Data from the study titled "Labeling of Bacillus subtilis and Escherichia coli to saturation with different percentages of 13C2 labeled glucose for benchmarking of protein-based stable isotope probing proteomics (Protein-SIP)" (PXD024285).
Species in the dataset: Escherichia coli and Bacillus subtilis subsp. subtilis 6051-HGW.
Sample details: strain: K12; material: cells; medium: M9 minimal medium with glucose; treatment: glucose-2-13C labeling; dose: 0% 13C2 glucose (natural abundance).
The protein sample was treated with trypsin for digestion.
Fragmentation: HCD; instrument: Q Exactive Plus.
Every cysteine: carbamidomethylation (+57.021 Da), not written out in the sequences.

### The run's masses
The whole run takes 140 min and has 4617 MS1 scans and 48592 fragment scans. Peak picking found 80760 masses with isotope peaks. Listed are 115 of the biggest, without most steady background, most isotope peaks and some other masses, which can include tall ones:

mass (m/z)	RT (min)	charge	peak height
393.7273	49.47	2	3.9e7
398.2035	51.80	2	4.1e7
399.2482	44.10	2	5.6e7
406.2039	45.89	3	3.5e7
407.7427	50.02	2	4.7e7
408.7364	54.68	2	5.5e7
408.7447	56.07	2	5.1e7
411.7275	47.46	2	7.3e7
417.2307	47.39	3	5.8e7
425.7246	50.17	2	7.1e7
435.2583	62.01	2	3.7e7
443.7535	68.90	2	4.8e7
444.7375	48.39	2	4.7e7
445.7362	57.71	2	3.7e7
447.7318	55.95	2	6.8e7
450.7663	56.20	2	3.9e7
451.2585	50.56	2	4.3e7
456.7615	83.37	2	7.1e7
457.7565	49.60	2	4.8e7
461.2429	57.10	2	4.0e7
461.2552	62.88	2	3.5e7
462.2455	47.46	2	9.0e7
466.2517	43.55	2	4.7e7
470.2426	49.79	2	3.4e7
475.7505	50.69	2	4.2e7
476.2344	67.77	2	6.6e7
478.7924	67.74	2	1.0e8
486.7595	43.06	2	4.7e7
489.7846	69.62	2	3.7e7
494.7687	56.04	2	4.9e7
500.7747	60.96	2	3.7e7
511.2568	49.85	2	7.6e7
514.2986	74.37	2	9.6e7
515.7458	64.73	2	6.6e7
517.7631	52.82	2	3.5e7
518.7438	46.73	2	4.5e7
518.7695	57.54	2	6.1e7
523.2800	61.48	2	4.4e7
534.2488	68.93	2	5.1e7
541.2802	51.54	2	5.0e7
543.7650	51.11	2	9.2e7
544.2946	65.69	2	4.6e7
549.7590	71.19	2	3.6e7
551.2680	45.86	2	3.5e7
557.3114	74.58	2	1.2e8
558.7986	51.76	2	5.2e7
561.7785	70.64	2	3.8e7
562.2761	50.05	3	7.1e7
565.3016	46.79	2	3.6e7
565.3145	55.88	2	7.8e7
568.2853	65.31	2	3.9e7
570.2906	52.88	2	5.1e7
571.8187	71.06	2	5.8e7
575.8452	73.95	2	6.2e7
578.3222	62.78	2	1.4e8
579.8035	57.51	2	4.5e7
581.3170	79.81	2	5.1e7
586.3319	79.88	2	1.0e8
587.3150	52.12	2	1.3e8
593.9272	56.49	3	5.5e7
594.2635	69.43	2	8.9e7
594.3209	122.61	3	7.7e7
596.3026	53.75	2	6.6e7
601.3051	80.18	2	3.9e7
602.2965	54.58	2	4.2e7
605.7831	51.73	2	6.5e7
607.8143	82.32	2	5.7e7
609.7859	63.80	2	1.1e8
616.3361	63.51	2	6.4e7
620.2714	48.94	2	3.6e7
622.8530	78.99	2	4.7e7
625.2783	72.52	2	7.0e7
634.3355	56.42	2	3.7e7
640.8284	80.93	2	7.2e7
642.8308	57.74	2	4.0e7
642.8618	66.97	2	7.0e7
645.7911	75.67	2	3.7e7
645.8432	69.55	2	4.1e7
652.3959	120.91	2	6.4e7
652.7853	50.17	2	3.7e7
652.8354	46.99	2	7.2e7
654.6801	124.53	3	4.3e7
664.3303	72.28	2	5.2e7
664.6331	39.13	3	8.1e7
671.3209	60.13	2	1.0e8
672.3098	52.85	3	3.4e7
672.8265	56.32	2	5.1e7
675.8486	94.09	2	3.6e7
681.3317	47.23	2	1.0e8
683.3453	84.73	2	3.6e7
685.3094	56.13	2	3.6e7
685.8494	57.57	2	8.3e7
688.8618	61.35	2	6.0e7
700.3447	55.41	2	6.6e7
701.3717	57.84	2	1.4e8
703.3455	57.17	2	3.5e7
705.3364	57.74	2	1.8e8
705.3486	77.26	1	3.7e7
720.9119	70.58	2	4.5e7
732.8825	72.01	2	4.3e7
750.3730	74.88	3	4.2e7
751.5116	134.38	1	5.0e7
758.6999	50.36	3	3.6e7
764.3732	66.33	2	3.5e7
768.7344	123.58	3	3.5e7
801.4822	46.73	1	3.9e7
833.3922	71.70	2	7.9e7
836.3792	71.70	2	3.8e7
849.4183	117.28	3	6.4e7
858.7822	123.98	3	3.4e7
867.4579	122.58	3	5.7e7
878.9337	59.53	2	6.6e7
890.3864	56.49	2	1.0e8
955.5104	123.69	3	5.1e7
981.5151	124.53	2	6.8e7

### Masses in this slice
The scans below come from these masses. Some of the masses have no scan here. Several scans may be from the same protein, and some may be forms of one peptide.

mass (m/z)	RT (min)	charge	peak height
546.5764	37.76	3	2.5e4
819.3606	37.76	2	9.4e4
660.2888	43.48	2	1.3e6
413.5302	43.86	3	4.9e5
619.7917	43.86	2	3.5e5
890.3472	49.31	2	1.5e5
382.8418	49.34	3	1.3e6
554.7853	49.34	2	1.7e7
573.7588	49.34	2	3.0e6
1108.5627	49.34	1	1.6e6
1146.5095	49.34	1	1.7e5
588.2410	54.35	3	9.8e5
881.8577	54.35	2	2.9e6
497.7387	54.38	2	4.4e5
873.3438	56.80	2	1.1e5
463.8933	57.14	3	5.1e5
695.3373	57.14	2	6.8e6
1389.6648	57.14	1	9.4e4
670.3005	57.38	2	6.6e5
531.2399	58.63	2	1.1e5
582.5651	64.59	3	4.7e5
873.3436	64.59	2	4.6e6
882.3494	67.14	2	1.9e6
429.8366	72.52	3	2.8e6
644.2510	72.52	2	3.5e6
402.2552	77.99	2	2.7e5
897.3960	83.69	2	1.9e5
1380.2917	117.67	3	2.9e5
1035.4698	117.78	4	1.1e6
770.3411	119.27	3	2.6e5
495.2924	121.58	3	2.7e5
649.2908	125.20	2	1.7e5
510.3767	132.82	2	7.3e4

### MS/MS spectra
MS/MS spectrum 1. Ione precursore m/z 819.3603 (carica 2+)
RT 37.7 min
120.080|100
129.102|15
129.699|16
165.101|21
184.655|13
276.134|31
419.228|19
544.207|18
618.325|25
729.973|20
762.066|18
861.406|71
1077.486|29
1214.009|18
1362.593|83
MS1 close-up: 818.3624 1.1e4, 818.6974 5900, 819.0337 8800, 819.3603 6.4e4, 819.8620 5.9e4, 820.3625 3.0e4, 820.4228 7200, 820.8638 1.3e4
Peak annotations: 120.080 -> immonium F, 1362.593 -> y14, 861.406 -> y9, 276.134 -> b2, 1077.486 -> y11, 618.325 -> y6, 419.228 -> y4, 544.207 -> b5-NH3, 129.102 -> y1-H2O
Top hit: FQGNNSEGADAQTGNK (highly likely, 90%)
From: Outer membrane porin F (ompF, P02931)

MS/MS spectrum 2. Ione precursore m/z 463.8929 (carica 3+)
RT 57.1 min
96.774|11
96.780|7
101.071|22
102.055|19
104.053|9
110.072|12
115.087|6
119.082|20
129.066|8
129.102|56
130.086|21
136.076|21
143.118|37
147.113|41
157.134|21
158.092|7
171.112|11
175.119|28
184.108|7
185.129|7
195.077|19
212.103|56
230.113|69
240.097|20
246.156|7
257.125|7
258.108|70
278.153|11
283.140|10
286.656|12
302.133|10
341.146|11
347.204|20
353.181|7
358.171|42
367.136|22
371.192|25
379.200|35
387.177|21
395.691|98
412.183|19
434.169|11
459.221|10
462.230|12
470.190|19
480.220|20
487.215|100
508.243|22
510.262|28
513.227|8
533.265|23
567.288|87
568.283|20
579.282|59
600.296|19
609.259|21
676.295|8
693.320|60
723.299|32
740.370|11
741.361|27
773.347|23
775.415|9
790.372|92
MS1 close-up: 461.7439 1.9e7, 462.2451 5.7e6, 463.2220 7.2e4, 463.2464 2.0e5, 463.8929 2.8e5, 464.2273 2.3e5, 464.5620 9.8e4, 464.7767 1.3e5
Peak annotations: 487.215 -> b4, 395.691 -> y7++, 790.372 -> y7, 258.108 -> QE internal, 230.113 -> b2, 693.320 -> y6, 579.282 -> y5, 129.102 -> y1-H2O, 212.103 -> b2-H2O, 358.171 -> b3, 147.113 -> y1, 379.200 -> y3, 371.192 -> QEI internal, 773.347 -> y7-NH3, 101.071 -> immonium Q, 508.243 -> y4, 387.177 -> y7-NH3++, 130.086 -> y1-NH3, 240.097 -> QE-H2O internal, 412.183 -> PNAE internal, 600.296 -> b5, 102.055 -> immonium E, 470.190 -> b4-NH3, 278.153 -> y2, 341.146 -> b3-NH3, 302.133 -> AET internal, 459.221 -> a4, 283.140 -> PNA internal, 104.053 -> immonium M, 676.295 -> y6-NH3, 513.227 -> PNAET internal, 257.125 -> QQ internal, 353.181 -> QEI-H2O internal
Top hit: TQQEIPNAETMK (almost certain, 99%)
From: Uridine phosphorylase (udp, P12758)

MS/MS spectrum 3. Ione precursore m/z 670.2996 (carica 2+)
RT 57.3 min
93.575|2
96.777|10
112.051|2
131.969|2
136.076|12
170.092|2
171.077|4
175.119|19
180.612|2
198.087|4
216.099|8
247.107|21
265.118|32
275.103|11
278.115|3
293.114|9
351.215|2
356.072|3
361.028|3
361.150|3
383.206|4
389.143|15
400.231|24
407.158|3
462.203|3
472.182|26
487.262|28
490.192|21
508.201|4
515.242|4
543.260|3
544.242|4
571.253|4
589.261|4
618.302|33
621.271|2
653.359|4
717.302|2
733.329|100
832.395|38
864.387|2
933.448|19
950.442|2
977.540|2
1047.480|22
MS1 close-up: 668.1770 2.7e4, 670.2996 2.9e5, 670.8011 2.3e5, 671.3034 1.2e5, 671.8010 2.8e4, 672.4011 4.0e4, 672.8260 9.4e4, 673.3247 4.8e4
Peak annotations: 733.329 -> y6, 832.395 -> y7, 618.302 -> y5, 265.118 -> a2, 487.262 -> y4, 400.231 -> y3, 1047.480 -> y9, 490.192 -> b4-H2O, 175.119 -> y1, 933.448 -> y8, 389.143 -> b3-H2O, 136.076 -> immonium Y, 275.103 -> b2-H2O, 293.114 -> b2, 216.099 -> NT internal, 589.261 -> b5-H2O, 198.087 -> NT-H2O internal, 515.242 -> y9-H2O++, 383.206 -> y3-NH3, 508.201 -> b4, 407.158 -> b3, 278.115 -> YN internal
Top hit: EYNTVDMSPQR (almost certain, 99%)
From: Periplasmic beta-glucosidase (bglX, P33363)

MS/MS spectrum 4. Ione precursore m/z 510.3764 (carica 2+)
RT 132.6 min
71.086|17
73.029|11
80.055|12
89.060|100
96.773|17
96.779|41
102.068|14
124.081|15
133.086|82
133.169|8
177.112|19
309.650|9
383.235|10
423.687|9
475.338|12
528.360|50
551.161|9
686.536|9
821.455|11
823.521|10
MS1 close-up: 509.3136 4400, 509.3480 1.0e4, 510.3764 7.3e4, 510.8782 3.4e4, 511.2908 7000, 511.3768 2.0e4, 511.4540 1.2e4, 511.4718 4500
Peak annotations: none made
Top hit: no peptide assigned

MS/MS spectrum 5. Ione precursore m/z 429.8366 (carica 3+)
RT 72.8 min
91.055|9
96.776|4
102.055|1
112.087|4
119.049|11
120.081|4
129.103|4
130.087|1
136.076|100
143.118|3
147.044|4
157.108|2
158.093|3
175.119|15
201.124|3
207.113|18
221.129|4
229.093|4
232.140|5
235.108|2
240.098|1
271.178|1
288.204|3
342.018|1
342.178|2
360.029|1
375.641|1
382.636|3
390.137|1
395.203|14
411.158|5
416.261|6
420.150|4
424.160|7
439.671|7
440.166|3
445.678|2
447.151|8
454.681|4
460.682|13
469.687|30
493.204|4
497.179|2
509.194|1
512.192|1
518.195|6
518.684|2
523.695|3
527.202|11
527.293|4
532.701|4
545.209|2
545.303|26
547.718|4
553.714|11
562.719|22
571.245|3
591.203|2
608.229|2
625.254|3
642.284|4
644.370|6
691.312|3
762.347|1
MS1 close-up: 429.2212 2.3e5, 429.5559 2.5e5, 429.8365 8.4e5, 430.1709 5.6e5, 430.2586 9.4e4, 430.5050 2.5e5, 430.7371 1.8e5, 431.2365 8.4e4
Peak annotations: 136.076 -> immonium Y, 469.687 -> y8++, 562.719 -> y10++, 207.113 -> a2, 175.119 -> y1, 395.203 -> y3, 460.682 -> y8-H2O++, 527.202 -> y9++, 553.714 -> y10-H2O++, 424.160 -> precursor-NH3+++, 518.195 -> y9-H2O++, 232.140 -> y2, 120.081 -> immonium F, 420.150 -> y7++, 112.087 -> immonium R-NH3, 382.636 -> y6-H2O++, 158.093 -> y1-NH3, 235.108 -> b2, 157.108 -> y1-H2O, 518.684 -> y9-NH3++
Top hit: YADVGSFDYGR with a calcium ion in place of two protons (+37.947 Da) (unlocalised) (highly likely, 90%)
From: Outer membrane porin F (ompF, P02931)

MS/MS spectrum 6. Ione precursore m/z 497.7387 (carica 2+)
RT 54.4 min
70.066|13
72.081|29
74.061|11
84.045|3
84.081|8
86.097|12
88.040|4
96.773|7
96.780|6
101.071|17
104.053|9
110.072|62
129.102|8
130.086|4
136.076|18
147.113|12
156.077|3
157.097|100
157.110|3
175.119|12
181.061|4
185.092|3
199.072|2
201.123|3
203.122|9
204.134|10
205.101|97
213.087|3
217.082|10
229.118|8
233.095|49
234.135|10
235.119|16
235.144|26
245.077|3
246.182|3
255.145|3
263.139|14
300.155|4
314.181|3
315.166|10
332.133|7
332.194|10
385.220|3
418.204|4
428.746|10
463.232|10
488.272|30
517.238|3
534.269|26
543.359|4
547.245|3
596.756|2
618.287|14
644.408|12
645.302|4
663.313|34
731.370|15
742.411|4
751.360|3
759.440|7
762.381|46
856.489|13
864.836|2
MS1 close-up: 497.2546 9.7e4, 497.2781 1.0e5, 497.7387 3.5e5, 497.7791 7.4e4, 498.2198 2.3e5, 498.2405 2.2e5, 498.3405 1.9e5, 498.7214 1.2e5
Peak annotations: 205.101 -> a2, 233.095 -> b2, 762.381 -> y7, 663.313 -> y6, 72.081 -> immonium V, 534.269 -> y5, 101.071 -> immonium Q, 147.113 -> y1, 74.061 -> a1, 332.194 -> y3, 463.232 -> y4, 204.134 -> y2, 315.166 -> y3-NH3, 104.053 -> immonium M, 129.102 -> y1-H2O, 229.118 -> VE internal, 84.081 -> immonium K-NH3, 645.302 -> y6-H2O, 130.086 -> y1-NH3, 300.155 -> VEA internal, 201.123 -> VE-CO internal, 314.181 -> y3-H2O, 84.045 -> immonium E-H2O
Top hit: TMVEAMQGK (almost certain, 99%)
From: Periplasmic beta-glucosidase (bglX, P33363)

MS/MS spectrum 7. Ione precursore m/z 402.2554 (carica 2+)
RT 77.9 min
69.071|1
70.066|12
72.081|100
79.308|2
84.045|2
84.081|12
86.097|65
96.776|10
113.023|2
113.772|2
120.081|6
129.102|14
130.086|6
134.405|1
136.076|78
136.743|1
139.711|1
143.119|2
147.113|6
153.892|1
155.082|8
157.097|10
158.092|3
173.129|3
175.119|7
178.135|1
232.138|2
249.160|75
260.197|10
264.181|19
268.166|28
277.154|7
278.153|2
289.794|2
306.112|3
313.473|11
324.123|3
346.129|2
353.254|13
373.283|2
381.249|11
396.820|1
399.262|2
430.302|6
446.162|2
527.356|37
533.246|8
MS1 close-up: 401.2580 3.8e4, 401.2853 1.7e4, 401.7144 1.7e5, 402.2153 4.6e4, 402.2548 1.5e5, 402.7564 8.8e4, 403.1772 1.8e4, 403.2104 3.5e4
Peak annotations: 136.076 -> immonium Y, 249.160 -> a2, 86.097 -> immonium L/I, 527.356 -> y5, 268.166 -> LPG internal, 264.181 -> y5++, 129.102 -> y1-H2O, 84.081 -> immonium K-NH3, 70.066 -> immonium P, 381.249 -> LPGL internal, 260.197 -> y2, 155.082 -> PG internal, 277.154 -> b2, 430.302 -> y4, 130.086 -> y1-NH3, 147.113 -> y1, 373.283 -> y3
Top hit: YLPGLIK (almost certain, 99%)
From: Periplasmic beta-glucosidase (bglX, P33363)

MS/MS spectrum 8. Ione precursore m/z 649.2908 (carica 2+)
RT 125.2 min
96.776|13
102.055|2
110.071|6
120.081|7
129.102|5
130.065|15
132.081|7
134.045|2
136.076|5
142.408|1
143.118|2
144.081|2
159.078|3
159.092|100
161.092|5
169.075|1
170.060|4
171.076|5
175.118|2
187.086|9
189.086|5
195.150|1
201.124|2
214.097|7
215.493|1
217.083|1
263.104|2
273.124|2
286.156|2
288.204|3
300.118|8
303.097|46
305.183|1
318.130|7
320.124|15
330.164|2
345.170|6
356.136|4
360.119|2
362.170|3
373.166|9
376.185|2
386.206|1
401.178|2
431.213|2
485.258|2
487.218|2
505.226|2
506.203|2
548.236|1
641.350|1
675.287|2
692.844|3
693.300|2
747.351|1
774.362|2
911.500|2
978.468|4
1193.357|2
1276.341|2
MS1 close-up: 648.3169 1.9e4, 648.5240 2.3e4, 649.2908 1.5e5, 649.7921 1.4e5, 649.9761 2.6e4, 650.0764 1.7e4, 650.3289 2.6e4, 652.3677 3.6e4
Peak annotations: 159.092 -> immonium W, 320.124 -> y2, 373.166 -> WW internal, 300.118 -> b3-H2O, 318.130 -> b3, 120.081 -> immonium F, 345.170 -> WW-CO internal, 161.092 -> a2, 171.076 -> b2-H2O, 189.086 -> b2, 362.170 -> FDV internal, 286.156 -> VW internal, 376.185 -> LFD internal, 431.213 -> b4, 330.164 -> SEL internal, 774.362 -> b7-H2O, 102.055 -> immonium E, 134.045 -> y1, 505.226 -> ELFD internal, 506.203 -> y3, 263.104 -> FD internal, 217.083 -> SE internal
Top hit: TSELFDVWWD (almost certain, 99%)
From: Uncharacterized protein YggL (yggL, P38521)

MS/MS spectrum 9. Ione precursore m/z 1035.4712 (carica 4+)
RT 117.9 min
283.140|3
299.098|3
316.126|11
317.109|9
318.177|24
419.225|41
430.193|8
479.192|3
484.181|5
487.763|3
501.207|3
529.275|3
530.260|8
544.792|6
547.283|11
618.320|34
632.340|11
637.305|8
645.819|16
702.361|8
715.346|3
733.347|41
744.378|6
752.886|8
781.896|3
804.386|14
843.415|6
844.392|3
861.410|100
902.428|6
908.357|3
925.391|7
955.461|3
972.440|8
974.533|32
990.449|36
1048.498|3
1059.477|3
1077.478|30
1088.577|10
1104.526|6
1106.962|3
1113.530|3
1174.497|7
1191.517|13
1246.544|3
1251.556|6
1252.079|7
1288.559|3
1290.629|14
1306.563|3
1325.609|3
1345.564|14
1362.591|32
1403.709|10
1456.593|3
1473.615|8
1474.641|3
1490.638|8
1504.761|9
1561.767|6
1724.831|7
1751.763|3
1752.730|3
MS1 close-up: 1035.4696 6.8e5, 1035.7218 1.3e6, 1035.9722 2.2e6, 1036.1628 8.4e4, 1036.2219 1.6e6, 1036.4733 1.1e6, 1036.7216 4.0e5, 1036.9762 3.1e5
Against scan 1, this peptide measures about 2501.15 Da heavier. The peaks in common include that scan's y4, y6, y9, y11 and y14.
Peak annotations: 861.410 -> y9, 733.347 -> y7, 419.225 -> y4, 990.449 -> y10, 618.320 -> y6, 974.533 -> b9, 1362.591 -> y14, 1077.478 -> y11, 318.177 -> b3, 645.819 -> b12++, 1290.629 -> b12, 1345.564 -> y14-NH3, 804.386 -> y8, 1191.517 -> y12, 632.340 -> b6, 547.283 -> y5, 316.126 -> WE internal, 1088.577 -> b10, 1403.709 -> b13, 317.109 -> NSD internal, 1504.761 -> b14, 702.361 -> b13++, 752.886 -> b14++, 1473.615 -> y15-NH3, 530.260 -> y5-NH3, 972.440 -> y10-H2O, 430.193 -> INSD internal, 1490.638 -> y15, 637.305 -> b12-NH3++, 1724.831 -> b16, 1174.497 -> y12-NH3, 1561.767 -> b15, 744.378 -> b14-NH3++, 1104.526 -> b20-NH3++, 544.792 -> b10++, 715.346 -> y7-H2O, 529.275 -> y5-H2O, 1059.477 -> y11-H2O, 1106.962 -> y20-NH3++, 1048.498 -> b19++, 487.763 -> b9++, 1751.763 -> y17, 479.192 -> WEY internal, 1288.559 -> y13-NH3, 844.392 -> y9-NH3, 955.461 -> b18++, 299.098 -> NSD-H2O internal, 501.207 -> GQWE internal
Top hit: LGFKGETQINSDLTGYGQWEYNFQGNNSEGADAQTGNK (almost certain, 99%)
From: Outer membrane porin F (ompF, P02931)

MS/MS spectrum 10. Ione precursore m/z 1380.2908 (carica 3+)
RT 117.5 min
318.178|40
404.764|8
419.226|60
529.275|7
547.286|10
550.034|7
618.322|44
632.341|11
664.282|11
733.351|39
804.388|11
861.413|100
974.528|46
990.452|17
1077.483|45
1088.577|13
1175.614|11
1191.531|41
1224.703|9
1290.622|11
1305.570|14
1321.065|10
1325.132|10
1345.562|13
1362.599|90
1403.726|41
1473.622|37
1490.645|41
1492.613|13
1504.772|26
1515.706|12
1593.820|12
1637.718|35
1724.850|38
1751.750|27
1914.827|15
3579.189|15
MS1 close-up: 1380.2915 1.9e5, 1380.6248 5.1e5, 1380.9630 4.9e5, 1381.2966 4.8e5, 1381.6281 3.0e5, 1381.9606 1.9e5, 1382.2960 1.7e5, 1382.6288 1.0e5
Same neutral mass as scan 9, at another charge and at about the same time. The peaks in common include scan 9's y8, y9, y10, y11, y12, y14, y15 and y17.
Peak annotations: 861.413 -> y9, 1362.599 -> y14, 419.226 -> y4, 974.528 -> b9, 1077.483 -> y11, 618.322 -> y6, 1191.531 -> y12, 1490.645 -> y15, 1403.726 -> b13, 318.178 -> b3, 733.351 -> y7, 1724.850 -> b16, 1473.622 -> y15-NH3, 1637.718 -> y16, 1751.750 -> y17, 1504.772 -> b14, 990.452 -> y10, 1914.827 -> y18, 1305.570 -> y13, 1345.562 -> y14-NH3, 1088.577 -> b10, 632.341 -> b6, 804.388 -> y8, 1290.622 -> b12, 1175.614 -> b11, 547.286 -> y5, 1325.132 -> b23++, 529.275 -> y5-H2O
Top hit: LGFKGETQINSDLTGYGQWEYNFQGNNSEGADAQTGNK (almost certain, 99%)
From: Outer membrane porin F (ompF, P02931)

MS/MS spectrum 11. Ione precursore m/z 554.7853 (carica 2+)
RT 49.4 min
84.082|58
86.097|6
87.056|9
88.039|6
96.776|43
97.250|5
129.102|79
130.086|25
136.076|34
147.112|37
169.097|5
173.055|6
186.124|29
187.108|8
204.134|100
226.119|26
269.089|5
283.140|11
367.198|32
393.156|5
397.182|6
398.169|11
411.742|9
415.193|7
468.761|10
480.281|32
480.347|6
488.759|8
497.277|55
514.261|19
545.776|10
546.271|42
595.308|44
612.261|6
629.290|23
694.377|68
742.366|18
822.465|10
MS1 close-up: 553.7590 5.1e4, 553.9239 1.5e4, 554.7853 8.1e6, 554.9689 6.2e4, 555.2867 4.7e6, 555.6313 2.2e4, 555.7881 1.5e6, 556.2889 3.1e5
Peak annotations: 204.134 -> y2, 129.102 -> y1-H2O, 694.377 -> y6, 84.082 -> immonium K-NH3, 497.277 -> y9++, 595.308 -> y5, 546.271 -> precursor-NH3++, 147.112 -> y1, 136.076 -> immonium Y, 480.281 -> y4, 367.198 -> y3, 186.124 -> y2-H2O, 130.086 -> y1-NH3, 629.290 -> b6, 514.261 -> b5, 742.366 -> b7, 398.169 -> b4-NH3, 468.761 -> y8++, 545.776 -> precursor-H2O++, 822.465 -> y7, 87.056 -> immonium N, 411.742 -> y7++, 488.759 -> y9-NH3++, 187.108 -> y2-NH3, 415.193 -> b4, 173.055 -> b2, 397.182 -> b4-H2O, 86.097 -> immonium L/I, 612.261 -> b6-NH3, 88.039 -> a1, 269.089 -> b3-H2O
Top hit: DGNKVDLYGK (almost certain, 99%)
From: Outer membrane porin F (ompF, P02931)

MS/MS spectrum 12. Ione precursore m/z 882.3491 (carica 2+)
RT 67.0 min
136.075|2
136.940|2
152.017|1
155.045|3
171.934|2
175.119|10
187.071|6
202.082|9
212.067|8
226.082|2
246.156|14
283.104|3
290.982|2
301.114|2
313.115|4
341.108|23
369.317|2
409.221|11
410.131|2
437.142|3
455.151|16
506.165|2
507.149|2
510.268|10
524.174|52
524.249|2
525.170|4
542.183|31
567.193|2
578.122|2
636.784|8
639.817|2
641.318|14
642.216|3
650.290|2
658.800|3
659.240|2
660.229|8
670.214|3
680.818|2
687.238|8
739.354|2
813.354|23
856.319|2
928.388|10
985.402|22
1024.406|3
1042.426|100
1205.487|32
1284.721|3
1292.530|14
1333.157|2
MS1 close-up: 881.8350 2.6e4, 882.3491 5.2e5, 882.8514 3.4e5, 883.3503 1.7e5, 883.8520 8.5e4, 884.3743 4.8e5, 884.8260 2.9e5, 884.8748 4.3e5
Peak annotations: 1042.426 -> y10, 1205.487 -> y11, 542.183 -> b6-NH3, 813.354 -> y7, 341.108 -> b4-NH3, 985.402 -> y9, 455.151 -> b5-NH3, 641.318 -> y5, 246.156 -> y2, 1292.530 -> y12, 409.221 -> y3, 510.268 -> y4, 928.388 -> y8, 175.119 -> y1, 202.082 -> NS internal, 212.067 -> b3-NH3, 187.071 -> GE internal, 1024.406 -> y10-H2O, 283.104 -> NGE-H2O internal, 155.045 -> b2-NH3, 301.114 -> NGE internal, 136.075 -> immonium Y
Top hit: GNGENSYGGN[+0.9840]GDMTYAR (almost certain, 98%)
From: Outer membrane porin F (ompF, P02931)

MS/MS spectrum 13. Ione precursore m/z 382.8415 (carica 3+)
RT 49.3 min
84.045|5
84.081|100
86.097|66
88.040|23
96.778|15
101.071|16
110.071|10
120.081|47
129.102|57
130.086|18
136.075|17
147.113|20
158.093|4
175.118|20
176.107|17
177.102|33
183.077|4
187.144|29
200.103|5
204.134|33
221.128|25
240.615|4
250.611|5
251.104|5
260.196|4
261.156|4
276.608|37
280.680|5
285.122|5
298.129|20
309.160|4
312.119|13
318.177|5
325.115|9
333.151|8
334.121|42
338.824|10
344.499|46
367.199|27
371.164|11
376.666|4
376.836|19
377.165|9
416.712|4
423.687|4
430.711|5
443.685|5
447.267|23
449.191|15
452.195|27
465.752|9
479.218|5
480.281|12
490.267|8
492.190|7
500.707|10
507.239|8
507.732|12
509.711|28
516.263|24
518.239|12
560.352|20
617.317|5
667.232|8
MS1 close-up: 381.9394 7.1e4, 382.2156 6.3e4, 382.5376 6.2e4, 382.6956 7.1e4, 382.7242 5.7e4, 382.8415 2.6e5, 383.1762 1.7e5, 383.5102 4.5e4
Compared with scan 11, this peptide measures about 37.95 Da heavier. The peaks in common include that scan's y1, y2, y3 and y4. Moved by the same mass, divided by the ion's charge: that scan's b6 to 667.232, y7++ to 430.711.
Peak annotations: 84.081 -> immonium K-NH3, 86.097 -> immonium L/I, 129.102 -> y1-H2O, 344.499 -> y9+++, 334.121 -> b6++, 204.134 -> y2, 367.199 -> y3, 88.040 -> a1, 147.113 -> y1, 376.836 -> precursor-H2O+++, 130.086 -> y1-NH3, 136.075 -> immonium Y, 507.732 -> y9-NH3++, 480.281 -> y4, 500.707 -> b9++, 325.115 -> b6-H2O++, 377.165 -> precursor-NH3+++, 667.232 -> b6, 507.239 -> y9-H2O++, 492.190 -> b9-NH3++, 479.218 -> y8-NH3++, 430.711 -> y7++
Top hit: DGNKVDLYGK + a calcium ion in place of two protons (+37.947 Da) (site open) (highly likely, 90%)
From: Outer membrane porin F (ompF, P02931)

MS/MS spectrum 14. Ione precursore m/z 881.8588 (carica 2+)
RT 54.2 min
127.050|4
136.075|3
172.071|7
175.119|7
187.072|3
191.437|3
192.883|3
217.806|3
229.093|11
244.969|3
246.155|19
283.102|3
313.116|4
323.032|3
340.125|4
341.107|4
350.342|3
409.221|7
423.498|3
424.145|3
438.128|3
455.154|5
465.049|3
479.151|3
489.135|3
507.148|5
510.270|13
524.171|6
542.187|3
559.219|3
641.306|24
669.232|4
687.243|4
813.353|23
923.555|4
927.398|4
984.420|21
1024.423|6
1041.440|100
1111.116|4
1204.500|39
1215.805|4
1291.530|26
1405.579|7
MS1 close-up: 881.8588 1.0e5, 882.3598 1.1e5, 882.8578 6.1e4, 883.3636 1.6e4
Relative to scan 12, this peptide measures about 0.98 Da lighter. Shared peaks include scan 12's y1, y2, y3, y4, y5 and y7. Moved by the same mass: that scan's y8 to 927.398, y9 to 984.420, y10 to 1041.440, y11 to 1204.500, y12 to 1291.530.
Peak annotations: 1041.440 -> y10, 1204.500 -> y11, 1291.530 -> y12, 641.306 -> y5, 813.353 -> y7, 984.420 -> y9, 246.155 -> y2, 510.270 -> y4, 229.093 -> b3, 175.119 -> y1, 1405.579 -> y13, 172.071 -> b2, 409.221 -> y3, 455.154 -> b5-NH3, 340.125 -> b4-H2O, 341.107 -> b4-NH3, 927.398 -> y8, 542.187 -> b6-NH3, 187.072 -> GE internal, 136.075 -> immonium Y
Top hit: GNGENSYGGNGDMTYAR (almost certain, 99%)
From: Outer membrane porin F (ompF, P02931)

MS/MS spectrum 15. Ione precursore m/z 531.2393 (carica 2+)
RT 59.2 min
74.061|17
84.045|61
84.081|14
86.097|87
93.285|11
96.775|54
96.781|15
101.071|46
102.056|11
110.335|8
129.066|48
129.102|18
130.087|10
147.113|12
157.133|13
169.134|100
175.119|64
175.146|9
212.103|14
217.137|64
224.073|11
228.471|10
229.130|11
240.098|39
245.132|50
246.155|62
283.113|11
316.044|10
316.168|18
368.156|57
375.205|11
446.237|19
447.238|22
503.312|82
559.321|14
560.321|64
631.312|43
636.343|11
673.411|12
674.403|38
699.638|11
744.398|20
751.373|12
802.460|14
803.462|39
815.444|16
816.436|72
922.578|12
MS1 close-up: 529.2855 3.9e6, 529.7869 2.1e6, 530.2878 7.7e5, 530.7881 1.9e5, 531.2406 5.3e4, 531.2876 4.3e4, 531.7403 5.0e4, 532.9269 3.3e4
Peak annotations: none made
Top hit: no confident match

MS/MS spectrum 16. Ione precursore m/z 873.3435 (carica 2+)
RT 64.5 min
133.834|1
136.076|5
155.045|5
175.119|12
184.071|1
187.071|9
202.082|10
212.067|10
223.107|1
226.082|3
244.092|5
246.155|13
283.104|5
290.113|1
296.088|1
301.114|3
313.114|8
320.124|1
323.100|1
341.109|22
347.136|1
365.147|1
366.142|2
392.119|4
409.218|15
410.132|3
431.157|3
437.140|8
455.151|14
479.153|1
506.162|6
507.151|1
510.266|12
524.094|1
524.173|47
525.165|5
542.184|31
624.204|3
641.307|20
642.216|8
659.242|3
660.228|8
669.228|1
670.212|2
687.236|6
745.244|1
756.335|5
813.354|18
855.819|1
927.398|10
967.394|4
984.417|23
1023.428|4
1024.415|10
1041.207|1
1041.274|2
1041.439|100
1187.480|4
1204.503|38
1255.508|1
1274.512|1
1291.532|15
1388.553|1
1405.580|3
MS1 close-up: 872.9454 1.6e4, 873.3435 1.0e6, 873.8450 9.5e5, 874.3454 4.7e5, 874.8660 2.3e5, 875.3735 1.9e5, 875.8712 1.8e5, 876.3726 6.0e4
Relative to scan 14, this peptide measures about 17.03 Da lighter. Recurring here: scan 14's y5, y7, y8, y9, y10, y11, y12 and y13. Shifted by that mass: scan 14's b2 to 155.045, b3 to 212.067.
Peak annotations: 1041.439 -> y10, 524.173 -> b6-H2O, 1204.503 -> y11, 542.184 -> b6, 984.417 -> y9, 341.109 -> b4, 641.307 -> y5, 813.354 -> y7, 409.218 -> y3, 1291.532 -> y12, 455.151 -> b5, 246.155 -> y2, 510.266 -> y4, 175.119 -> y1, 202.082 -> NS internal, 1024.415 -> y10-NH3, 927.398 -> y8, 212.067 -> b3, 187.071 -> GE internal, 437.140 -> b5-H2O, 313.114 -> a4, 687.236 -> b7-H2O, 244.092 -> EN internal, 136.076 -> immonium Y, 283.104 -> GEN-H2O internal, 155.045 -> b2, 756.335 -> y6, 1023.428 -> y10-H2O, 967.394 -> y9-NH3, 1187.480 -> y11-NH3, 1405.580 -> y13, 226.082 -> EN-H2O internal, 301.114 -> GEN internal, 1388.553 -> y13-NH3, 184.071 -> a3, 1274.512 -> y12-NH3, 745.244 -> b8-NH3, 365.147 -> NSY internal, 323.100 -> b4-H2O, 347.136 -> NSY-H2O internal
Top hit: GN[-17.0265]GENSYGGNGDMTYAR (more likely than not, 75%); anything else (less likely, 25%)
From: Outer membrane porin F (ompF, P02931), if the peptide is right

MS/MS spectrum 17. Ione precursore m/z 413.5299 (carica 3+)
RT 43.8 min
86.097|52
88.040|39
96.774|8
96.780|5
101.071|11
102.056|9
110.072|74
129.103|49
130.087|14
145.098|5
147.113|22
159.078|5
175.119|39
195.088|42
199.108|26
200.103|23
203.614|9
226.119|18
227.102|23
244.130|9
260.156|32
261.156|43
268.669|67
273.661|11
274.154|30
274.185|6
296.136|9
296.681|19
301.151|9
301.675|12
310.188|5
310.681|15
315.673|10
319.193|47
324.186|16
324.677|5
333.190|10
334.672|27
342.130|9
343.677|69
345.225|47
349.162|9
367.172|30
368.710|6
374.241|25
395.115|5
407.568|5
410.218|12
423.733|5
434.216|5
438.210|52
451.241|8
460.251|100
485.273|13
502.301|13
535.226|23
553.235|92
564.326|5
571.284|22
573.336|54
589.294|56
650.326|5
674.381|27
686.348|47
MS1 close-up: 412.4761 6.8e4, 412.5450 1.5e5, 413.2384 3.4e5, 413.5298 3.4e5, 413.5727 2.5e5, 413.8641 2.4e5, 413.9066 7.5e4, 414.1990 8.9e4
Peak annotations: 460.251 -> y4, 553.235 -> b6, 110.072 -> immonium H, 343.677 -> y6++, 589.294 -> y5, 438.210 -> b5, 686.348 -> y6, 345.225 -> y3, 195.088 -> b2, 88.040 -> immonium D, 175.119 -> y1, 367.172 -> b4, 334.672 -> y6-H2O++, 199.108 -> PE-CO internal, 227.102 -> PE internal, 535.226 -> b6-H2O, 571.284 -> y5-H2O, 226.119 -> TAA-H2O internal, 410.218 -> a5, 349.162 -> b4-H2O, 296.136 -> b3, 102.056 -> immonium E, 244.130 -> TAA internal, 301.151 -> GTAA internal, 342.130 -> DPE internal, 274.185 -> y2, 159.078 -> GT internal
Top hit: HGTAADPEDAVR (almost certain, 99%)
From: Periplasmic beta-glucosidase (bglX, P33363)
Likely co-fragmented peptide: HKANLTAQINK (3+), giving 147.113 -> y1, 261.156 -> y2, 374.241 -> y3, 451.241 -> b4, 502.301 -> y4, 564.326 -> b5, 573.336 -> y5, 674.381 -> y6

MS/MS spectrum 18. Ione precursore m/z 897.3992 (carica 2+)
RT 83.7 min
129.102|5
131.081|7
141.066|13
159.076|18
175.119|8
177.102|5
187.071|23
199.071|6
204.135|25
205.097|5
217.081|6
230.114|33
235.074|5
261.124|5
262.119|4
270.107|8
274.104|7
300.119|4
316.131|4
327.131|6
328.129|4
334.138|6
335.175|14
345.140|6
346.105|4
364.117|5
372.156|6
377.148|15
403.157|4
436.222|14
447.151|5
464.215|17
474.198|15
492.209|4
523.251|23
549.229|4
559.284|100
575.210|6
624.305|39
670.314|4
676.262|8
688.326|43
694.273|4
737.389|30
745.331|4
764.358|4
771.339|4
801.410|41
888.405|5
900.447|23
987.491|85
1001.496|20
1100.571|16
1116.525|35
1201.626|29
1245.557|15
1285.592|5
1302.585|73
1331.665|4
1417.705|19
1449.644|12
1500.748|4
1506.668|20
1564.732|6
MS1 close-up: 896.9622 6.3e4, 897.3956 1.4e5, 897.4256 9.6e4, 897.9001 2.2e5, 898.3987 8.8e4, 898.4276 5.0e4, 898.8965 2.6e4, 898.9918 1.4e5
Peak annotations: 1302.585 -> y12, 624.305 -> y6, 1116.525 -> y10, 737.389 -> y7, 204.135 -> y2, 523.251 -> y5, 187.071 -> EG internal, 900.447 -> y8, 1001.496 -> y9, 1506.668 -> y14, 159.076 -> b2, 464.215 -> a5, 474.198 -> b5-H2O, 1245.557 -> y11, 436.222 -> y4, 335.175 -> y3, 141.066 -> b2-H2O, 1449.644 -> y13, 270.107 -> b3-H2O, 131.081 -> a2, 274.104 -> SEG internal, 199.071 -> SE-H2O internal, 217.081 -> SE internal, 334.138 -> EGF internal, 345.140 -> b4, 327.131 -> b4-H2O, 177.102 -> GF-CO internal, 129.102 -> y1-H2O, 888.405 -> precursor-H2O++, 205.097 -> GF internal, 316.131 -> EGF-H2O internal, 549.229 -> b6, 745.331 -> y14-NH3++, 492.209 -> b5, 262.119 -> GFG internal
Top hit: ASEGFGEDTYLTSTMGK (almost certain, 99%)
From: Periplasmic beta-glucosidase (bglX, P33363)
Likely co-fragmented peptide: TQM[+15.9949]SETIWLEPASER (2+), giving 175.119 -> y1, 230.114 -> b2, 377.148 -> b3, 559.284 -> y5, 688.326 -> y6, 694.273 -> b6, 801.410 -> y7, 987.491 -> y8, 1100.571 -> y9, 1201.626 -> y10, 1564.732 -> y13

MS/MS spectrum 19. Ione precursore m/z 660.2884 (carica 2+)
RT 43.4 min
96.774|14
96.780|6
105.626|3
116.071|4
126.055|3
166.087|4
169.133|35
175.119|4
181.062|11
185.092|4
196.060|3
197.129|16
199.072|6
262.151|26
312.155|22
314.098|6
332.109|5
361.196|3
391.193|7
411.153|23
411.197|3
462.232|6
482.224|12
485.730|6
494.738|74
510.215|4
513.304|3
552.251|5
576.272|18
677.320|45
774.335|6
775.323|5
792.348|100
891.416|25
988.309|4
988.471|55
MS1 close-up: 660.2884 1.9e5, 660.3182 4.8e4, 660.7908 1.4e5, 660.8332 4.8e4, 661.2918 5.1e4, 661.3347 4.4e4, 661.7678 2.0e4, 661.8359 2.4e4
Peak annotations: 792.348 -> y7, 494.738 -> y9++, 988.471 -> y9, 677.320 -> y6, 169.133 -> PV-CO internal, 262.151 -> y2, 891.416 -> y8, 411.153 -> b4-H2O, 312.155 -> DPV internal, 576.272 -> y5, 197.129 -> PV internal, 391.193 -> y3, 199.072 -> b2-H2O, 485.730 -> y9-H2O++, 314.098 -> b3-H2O, 462.232 -> y4, 774.335 -> y7-H2O, 552.251 -> y10++, 775.323 -> y7-NH3, 332.109 -> b3, 510.215 -> b5-H2O, 175.119 -> y1
Top hit: ESDPVDTNAESR (almost certain, 99%)
From: Periplasmic beta-glucosidase (bglX, P33363)

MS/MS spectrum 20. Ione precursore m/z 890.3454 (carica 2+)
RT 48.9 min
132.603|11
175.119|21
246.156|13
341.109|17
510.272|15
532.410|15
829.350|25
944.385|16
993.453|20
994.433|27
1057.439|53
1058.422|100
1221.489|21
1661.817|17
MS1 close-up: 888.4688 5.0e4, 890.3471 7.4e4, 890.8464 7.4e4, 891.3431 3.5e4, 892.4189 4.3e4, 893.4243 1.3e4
Compared with scan 12, this peptide measures about 15.99 Da heavier. Shared peaks include scan 12's y1, y2 and y4. Moved by the same mass: scan 12's y7 to 829.350, y8 to 944.385, y10 to 1058.422, y11 to 1221.489.
Peak annotations: 1058.422 -> y10, 829.350 -> y7, 1221.489 -> y11, 175.119 -> y1, 341.109 -> b4-NH3, 944.385 -> y8, 510.272 -> y4, 246.156 -> y2
Top hit: GNGENSYGGN[+0.9840]GDM[+15.9949]TYAR (highly likely, 90%)
From: Outer membrane porin F (ompF, P02931)

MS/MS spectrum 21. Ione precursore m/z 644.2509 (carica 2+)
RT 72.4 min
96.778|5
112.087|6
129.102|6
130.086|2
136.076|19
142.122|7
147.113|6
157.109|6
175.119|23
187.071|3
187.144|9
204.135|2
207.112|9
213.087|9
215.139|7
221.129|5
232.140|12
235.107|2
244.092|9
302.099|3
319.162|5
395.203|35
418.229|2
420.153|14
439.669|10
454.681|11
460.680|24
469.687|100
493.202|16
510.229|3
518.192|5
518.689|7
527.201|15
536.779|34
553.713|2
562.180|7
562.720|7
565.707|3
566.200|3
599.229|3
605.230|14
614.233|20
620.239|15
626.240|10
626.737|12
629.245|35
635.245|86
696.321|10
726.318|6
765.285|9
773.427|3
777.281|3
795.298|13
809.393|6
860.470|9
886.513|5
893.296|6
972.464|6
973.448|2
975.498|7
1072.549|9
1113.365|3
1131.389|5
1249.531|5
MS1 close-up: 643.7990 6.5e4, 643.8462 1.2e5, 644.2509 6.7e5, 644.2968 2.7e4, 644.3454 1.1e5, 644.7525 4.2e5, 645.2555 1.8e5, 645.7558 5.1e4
Peak annotations: none made
Top hit: not identified

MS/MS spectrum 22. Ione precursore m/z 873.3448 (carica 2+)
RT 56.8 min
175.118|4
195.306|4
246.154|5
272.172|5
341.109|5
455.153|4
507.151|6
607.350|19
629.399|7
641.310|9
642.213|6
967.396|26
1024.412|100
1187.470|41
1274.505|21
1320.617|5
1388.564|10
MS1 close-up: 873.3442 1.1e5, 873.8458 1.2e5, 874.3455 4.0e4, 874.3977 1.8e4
Relative to scan 14, the neutral mass is about 17.03 Da lighter. The peaks in common include scan 14's y1, y2 and y5. Shifted by that mass: scan 14's y9 to 967.396, y10 to 1024.412, y11 to 1187.470, y12 to 1274.505, y13 to 1388.564.
Peak annotations: 1024.412 -> y10, 1187.470 -> y11, 967.396 -> y9, 1274.505 -> y12, 1388.564 -> y13, 641.310 -> y5, 341.109 -> b4-NH3, 246.154 -> y2, 175.118 -> y1, 455.153 -> b5-NH3
Top hit: GNGENSYGGN[-17.0265]GDMTYAR (more likely than not, 70%); anything else (less likely, 30%)
From: Outer membrane porin F (ompF, P02931), if the peptide is right

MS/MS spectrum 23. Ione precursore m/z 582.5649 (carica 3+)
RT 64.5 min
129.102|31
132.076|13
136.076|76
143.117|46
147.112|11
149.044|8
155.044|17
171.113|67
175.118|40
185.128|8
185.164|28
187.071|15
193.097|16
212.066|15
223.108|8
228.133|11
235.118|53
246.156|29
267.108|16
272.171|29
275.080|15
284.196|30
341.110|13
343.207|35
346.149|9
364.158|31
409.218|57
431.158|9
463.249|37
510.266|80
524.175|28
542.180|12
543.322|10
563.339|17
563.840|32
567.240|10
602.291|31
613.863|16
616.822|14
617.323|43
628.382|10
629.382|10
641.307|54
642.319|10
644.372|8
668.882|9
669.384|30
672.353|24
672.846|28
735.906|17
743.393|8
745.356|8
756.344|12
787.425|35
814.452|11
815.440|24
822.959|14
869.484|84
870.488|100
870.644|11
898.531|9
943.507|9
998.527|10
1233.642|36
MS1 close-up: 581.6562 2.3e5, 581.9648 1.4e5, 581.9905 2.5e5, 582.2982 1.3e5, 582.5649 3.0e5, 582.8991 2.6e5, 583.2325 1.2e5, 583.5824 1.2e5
Compared with scan 14, the neutral mass is about 17.03 Da lighter. Shared peaks include scan 14's y1, y2, y3, y4 and y5. Moved by the same mass: that scan's b2 to 155.044, b3 to 212.066.
Peak annotations: 510.266 -> y4, 136.076 -> immonium Y, 409.218 -> y3, 641.307 -> y5, 175.118 -> y1, 246.156 -> y2, 524.175 -> b6-H2O, 155.044 -> b2, 212.066 -> b3, 341.110 -> b4, 542.180 -> b6
Top hit: GN[-17.0265]GENSYGGNGDMTYAR (more likely than not, 70%); anything else (less likely, 30%)
From: Outer membrane porin F (ompF, P02931), if the peptide is right

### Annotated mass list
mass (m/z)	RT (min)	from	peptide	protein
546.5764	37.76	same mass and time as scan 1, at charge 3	FQGNNSEGADAQTGNK	ompF
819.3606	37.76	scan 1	FQGNNSEGADAQTGNK	ompF
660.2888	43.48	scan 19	ESDPVDTNAESR	bglX
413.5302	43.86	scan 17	HGTAADPEDAVR	bglX
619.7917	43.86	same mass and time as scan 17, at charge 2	HGTAADPEDAVR	bglX
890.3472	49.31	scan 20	GNGENSYGGN[+0.9840]GDM[+15.9949]TYAR	ompF
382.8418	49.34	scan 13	DGNKVDLYGK, carrying a calcium ion in place of two protons (+37.947 Da) at an undetermined site	ompF
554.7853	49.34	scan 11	DGNKVDLYGK	ompF
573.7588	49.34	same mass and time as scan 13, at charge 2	DGNKVDLYGK plus a calcium ion in place of two protons (+37.947 Da), site not determined	ompF
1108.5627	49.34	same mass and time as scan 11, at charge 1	DGNKVDLYGK	ompF
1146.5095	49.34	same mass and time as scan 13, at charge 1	DGNKVDLYGK and a calcium ion in place of two protons (+37.947 Da), position not fixed by the fragments	ompF
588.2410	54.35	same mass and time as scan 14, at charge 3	GNGENSYGGNGDMTYAR	ompF
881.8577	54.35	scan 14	GNGENSYGGNGDMTYAR	ompF
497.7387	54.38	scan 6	TMVEAMQGK	bglX
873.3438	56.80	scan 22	GNGENSYGGN[-17.0265]GDMTYAR (uncertain)	ompF, if the peptide is right
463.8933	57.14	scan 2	TQQEIPNAETMK	udp
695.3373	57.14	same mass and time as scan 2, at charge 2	TQQEIPNAETMK	udp
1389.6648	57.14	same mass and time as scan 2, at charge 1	TQQEIPNAETMK	udp
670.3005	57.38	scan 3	EYNTVDMSPQR	bglX
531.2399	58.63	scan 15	unknown	-
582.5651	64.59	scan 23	GN[-17.0265]GENSYGGNGDMTYAR (uncertain)	ompF, if the peptide is right
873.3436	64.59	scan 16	GN[-17.0265]GENSYGGNGDMTYAR (uncertain)	ompF, if the peptide is right
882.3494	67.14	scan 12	GNGENSYGGN[+0.9840]GDMTYAR	ompF
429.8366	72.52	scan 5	YADVGSFDYGR + a calcium ion in place of two protons (+37.947 Da) (site open)	ompF
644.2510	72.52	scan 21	unknown	-
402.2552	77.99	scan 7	YLPGLIK	bglX
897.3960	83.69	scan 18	ASEGFGEDTYLTSTMGK	bglX
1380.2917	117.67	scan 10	LGFKGETQINSDLTGYGQWEYNFQGNNSEGADAQTGNK	ompF
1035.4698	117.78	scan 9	LGFKGETQINSDLTGYGQWEYNFQGNNSEGADAQTGNK	ompF
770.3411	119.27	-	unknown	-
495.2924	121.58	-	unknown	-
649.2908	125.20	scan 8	TSELFDVWWD	yggL
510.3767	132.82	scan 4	unknown	-

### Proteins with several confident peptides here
- Scans 1, 5, 9, 10, 11, 12, 13, 14 and 20: 5 peptides of Outer membrane porin F (ompF, P02931). These scans cover residues 29-38, 48-102 and 112-122 of its 362 residues. Scans 16, 22 and 23 may belong here too.
- Scans 3, 6, 7, 17, 18 and 19: 6 peptides of Periplasmic beta-glucosidase (bglX, P33363). These scans cover residues 170-195, 221-231, 297-308, 327-333 and 370-381 of its 765 residues.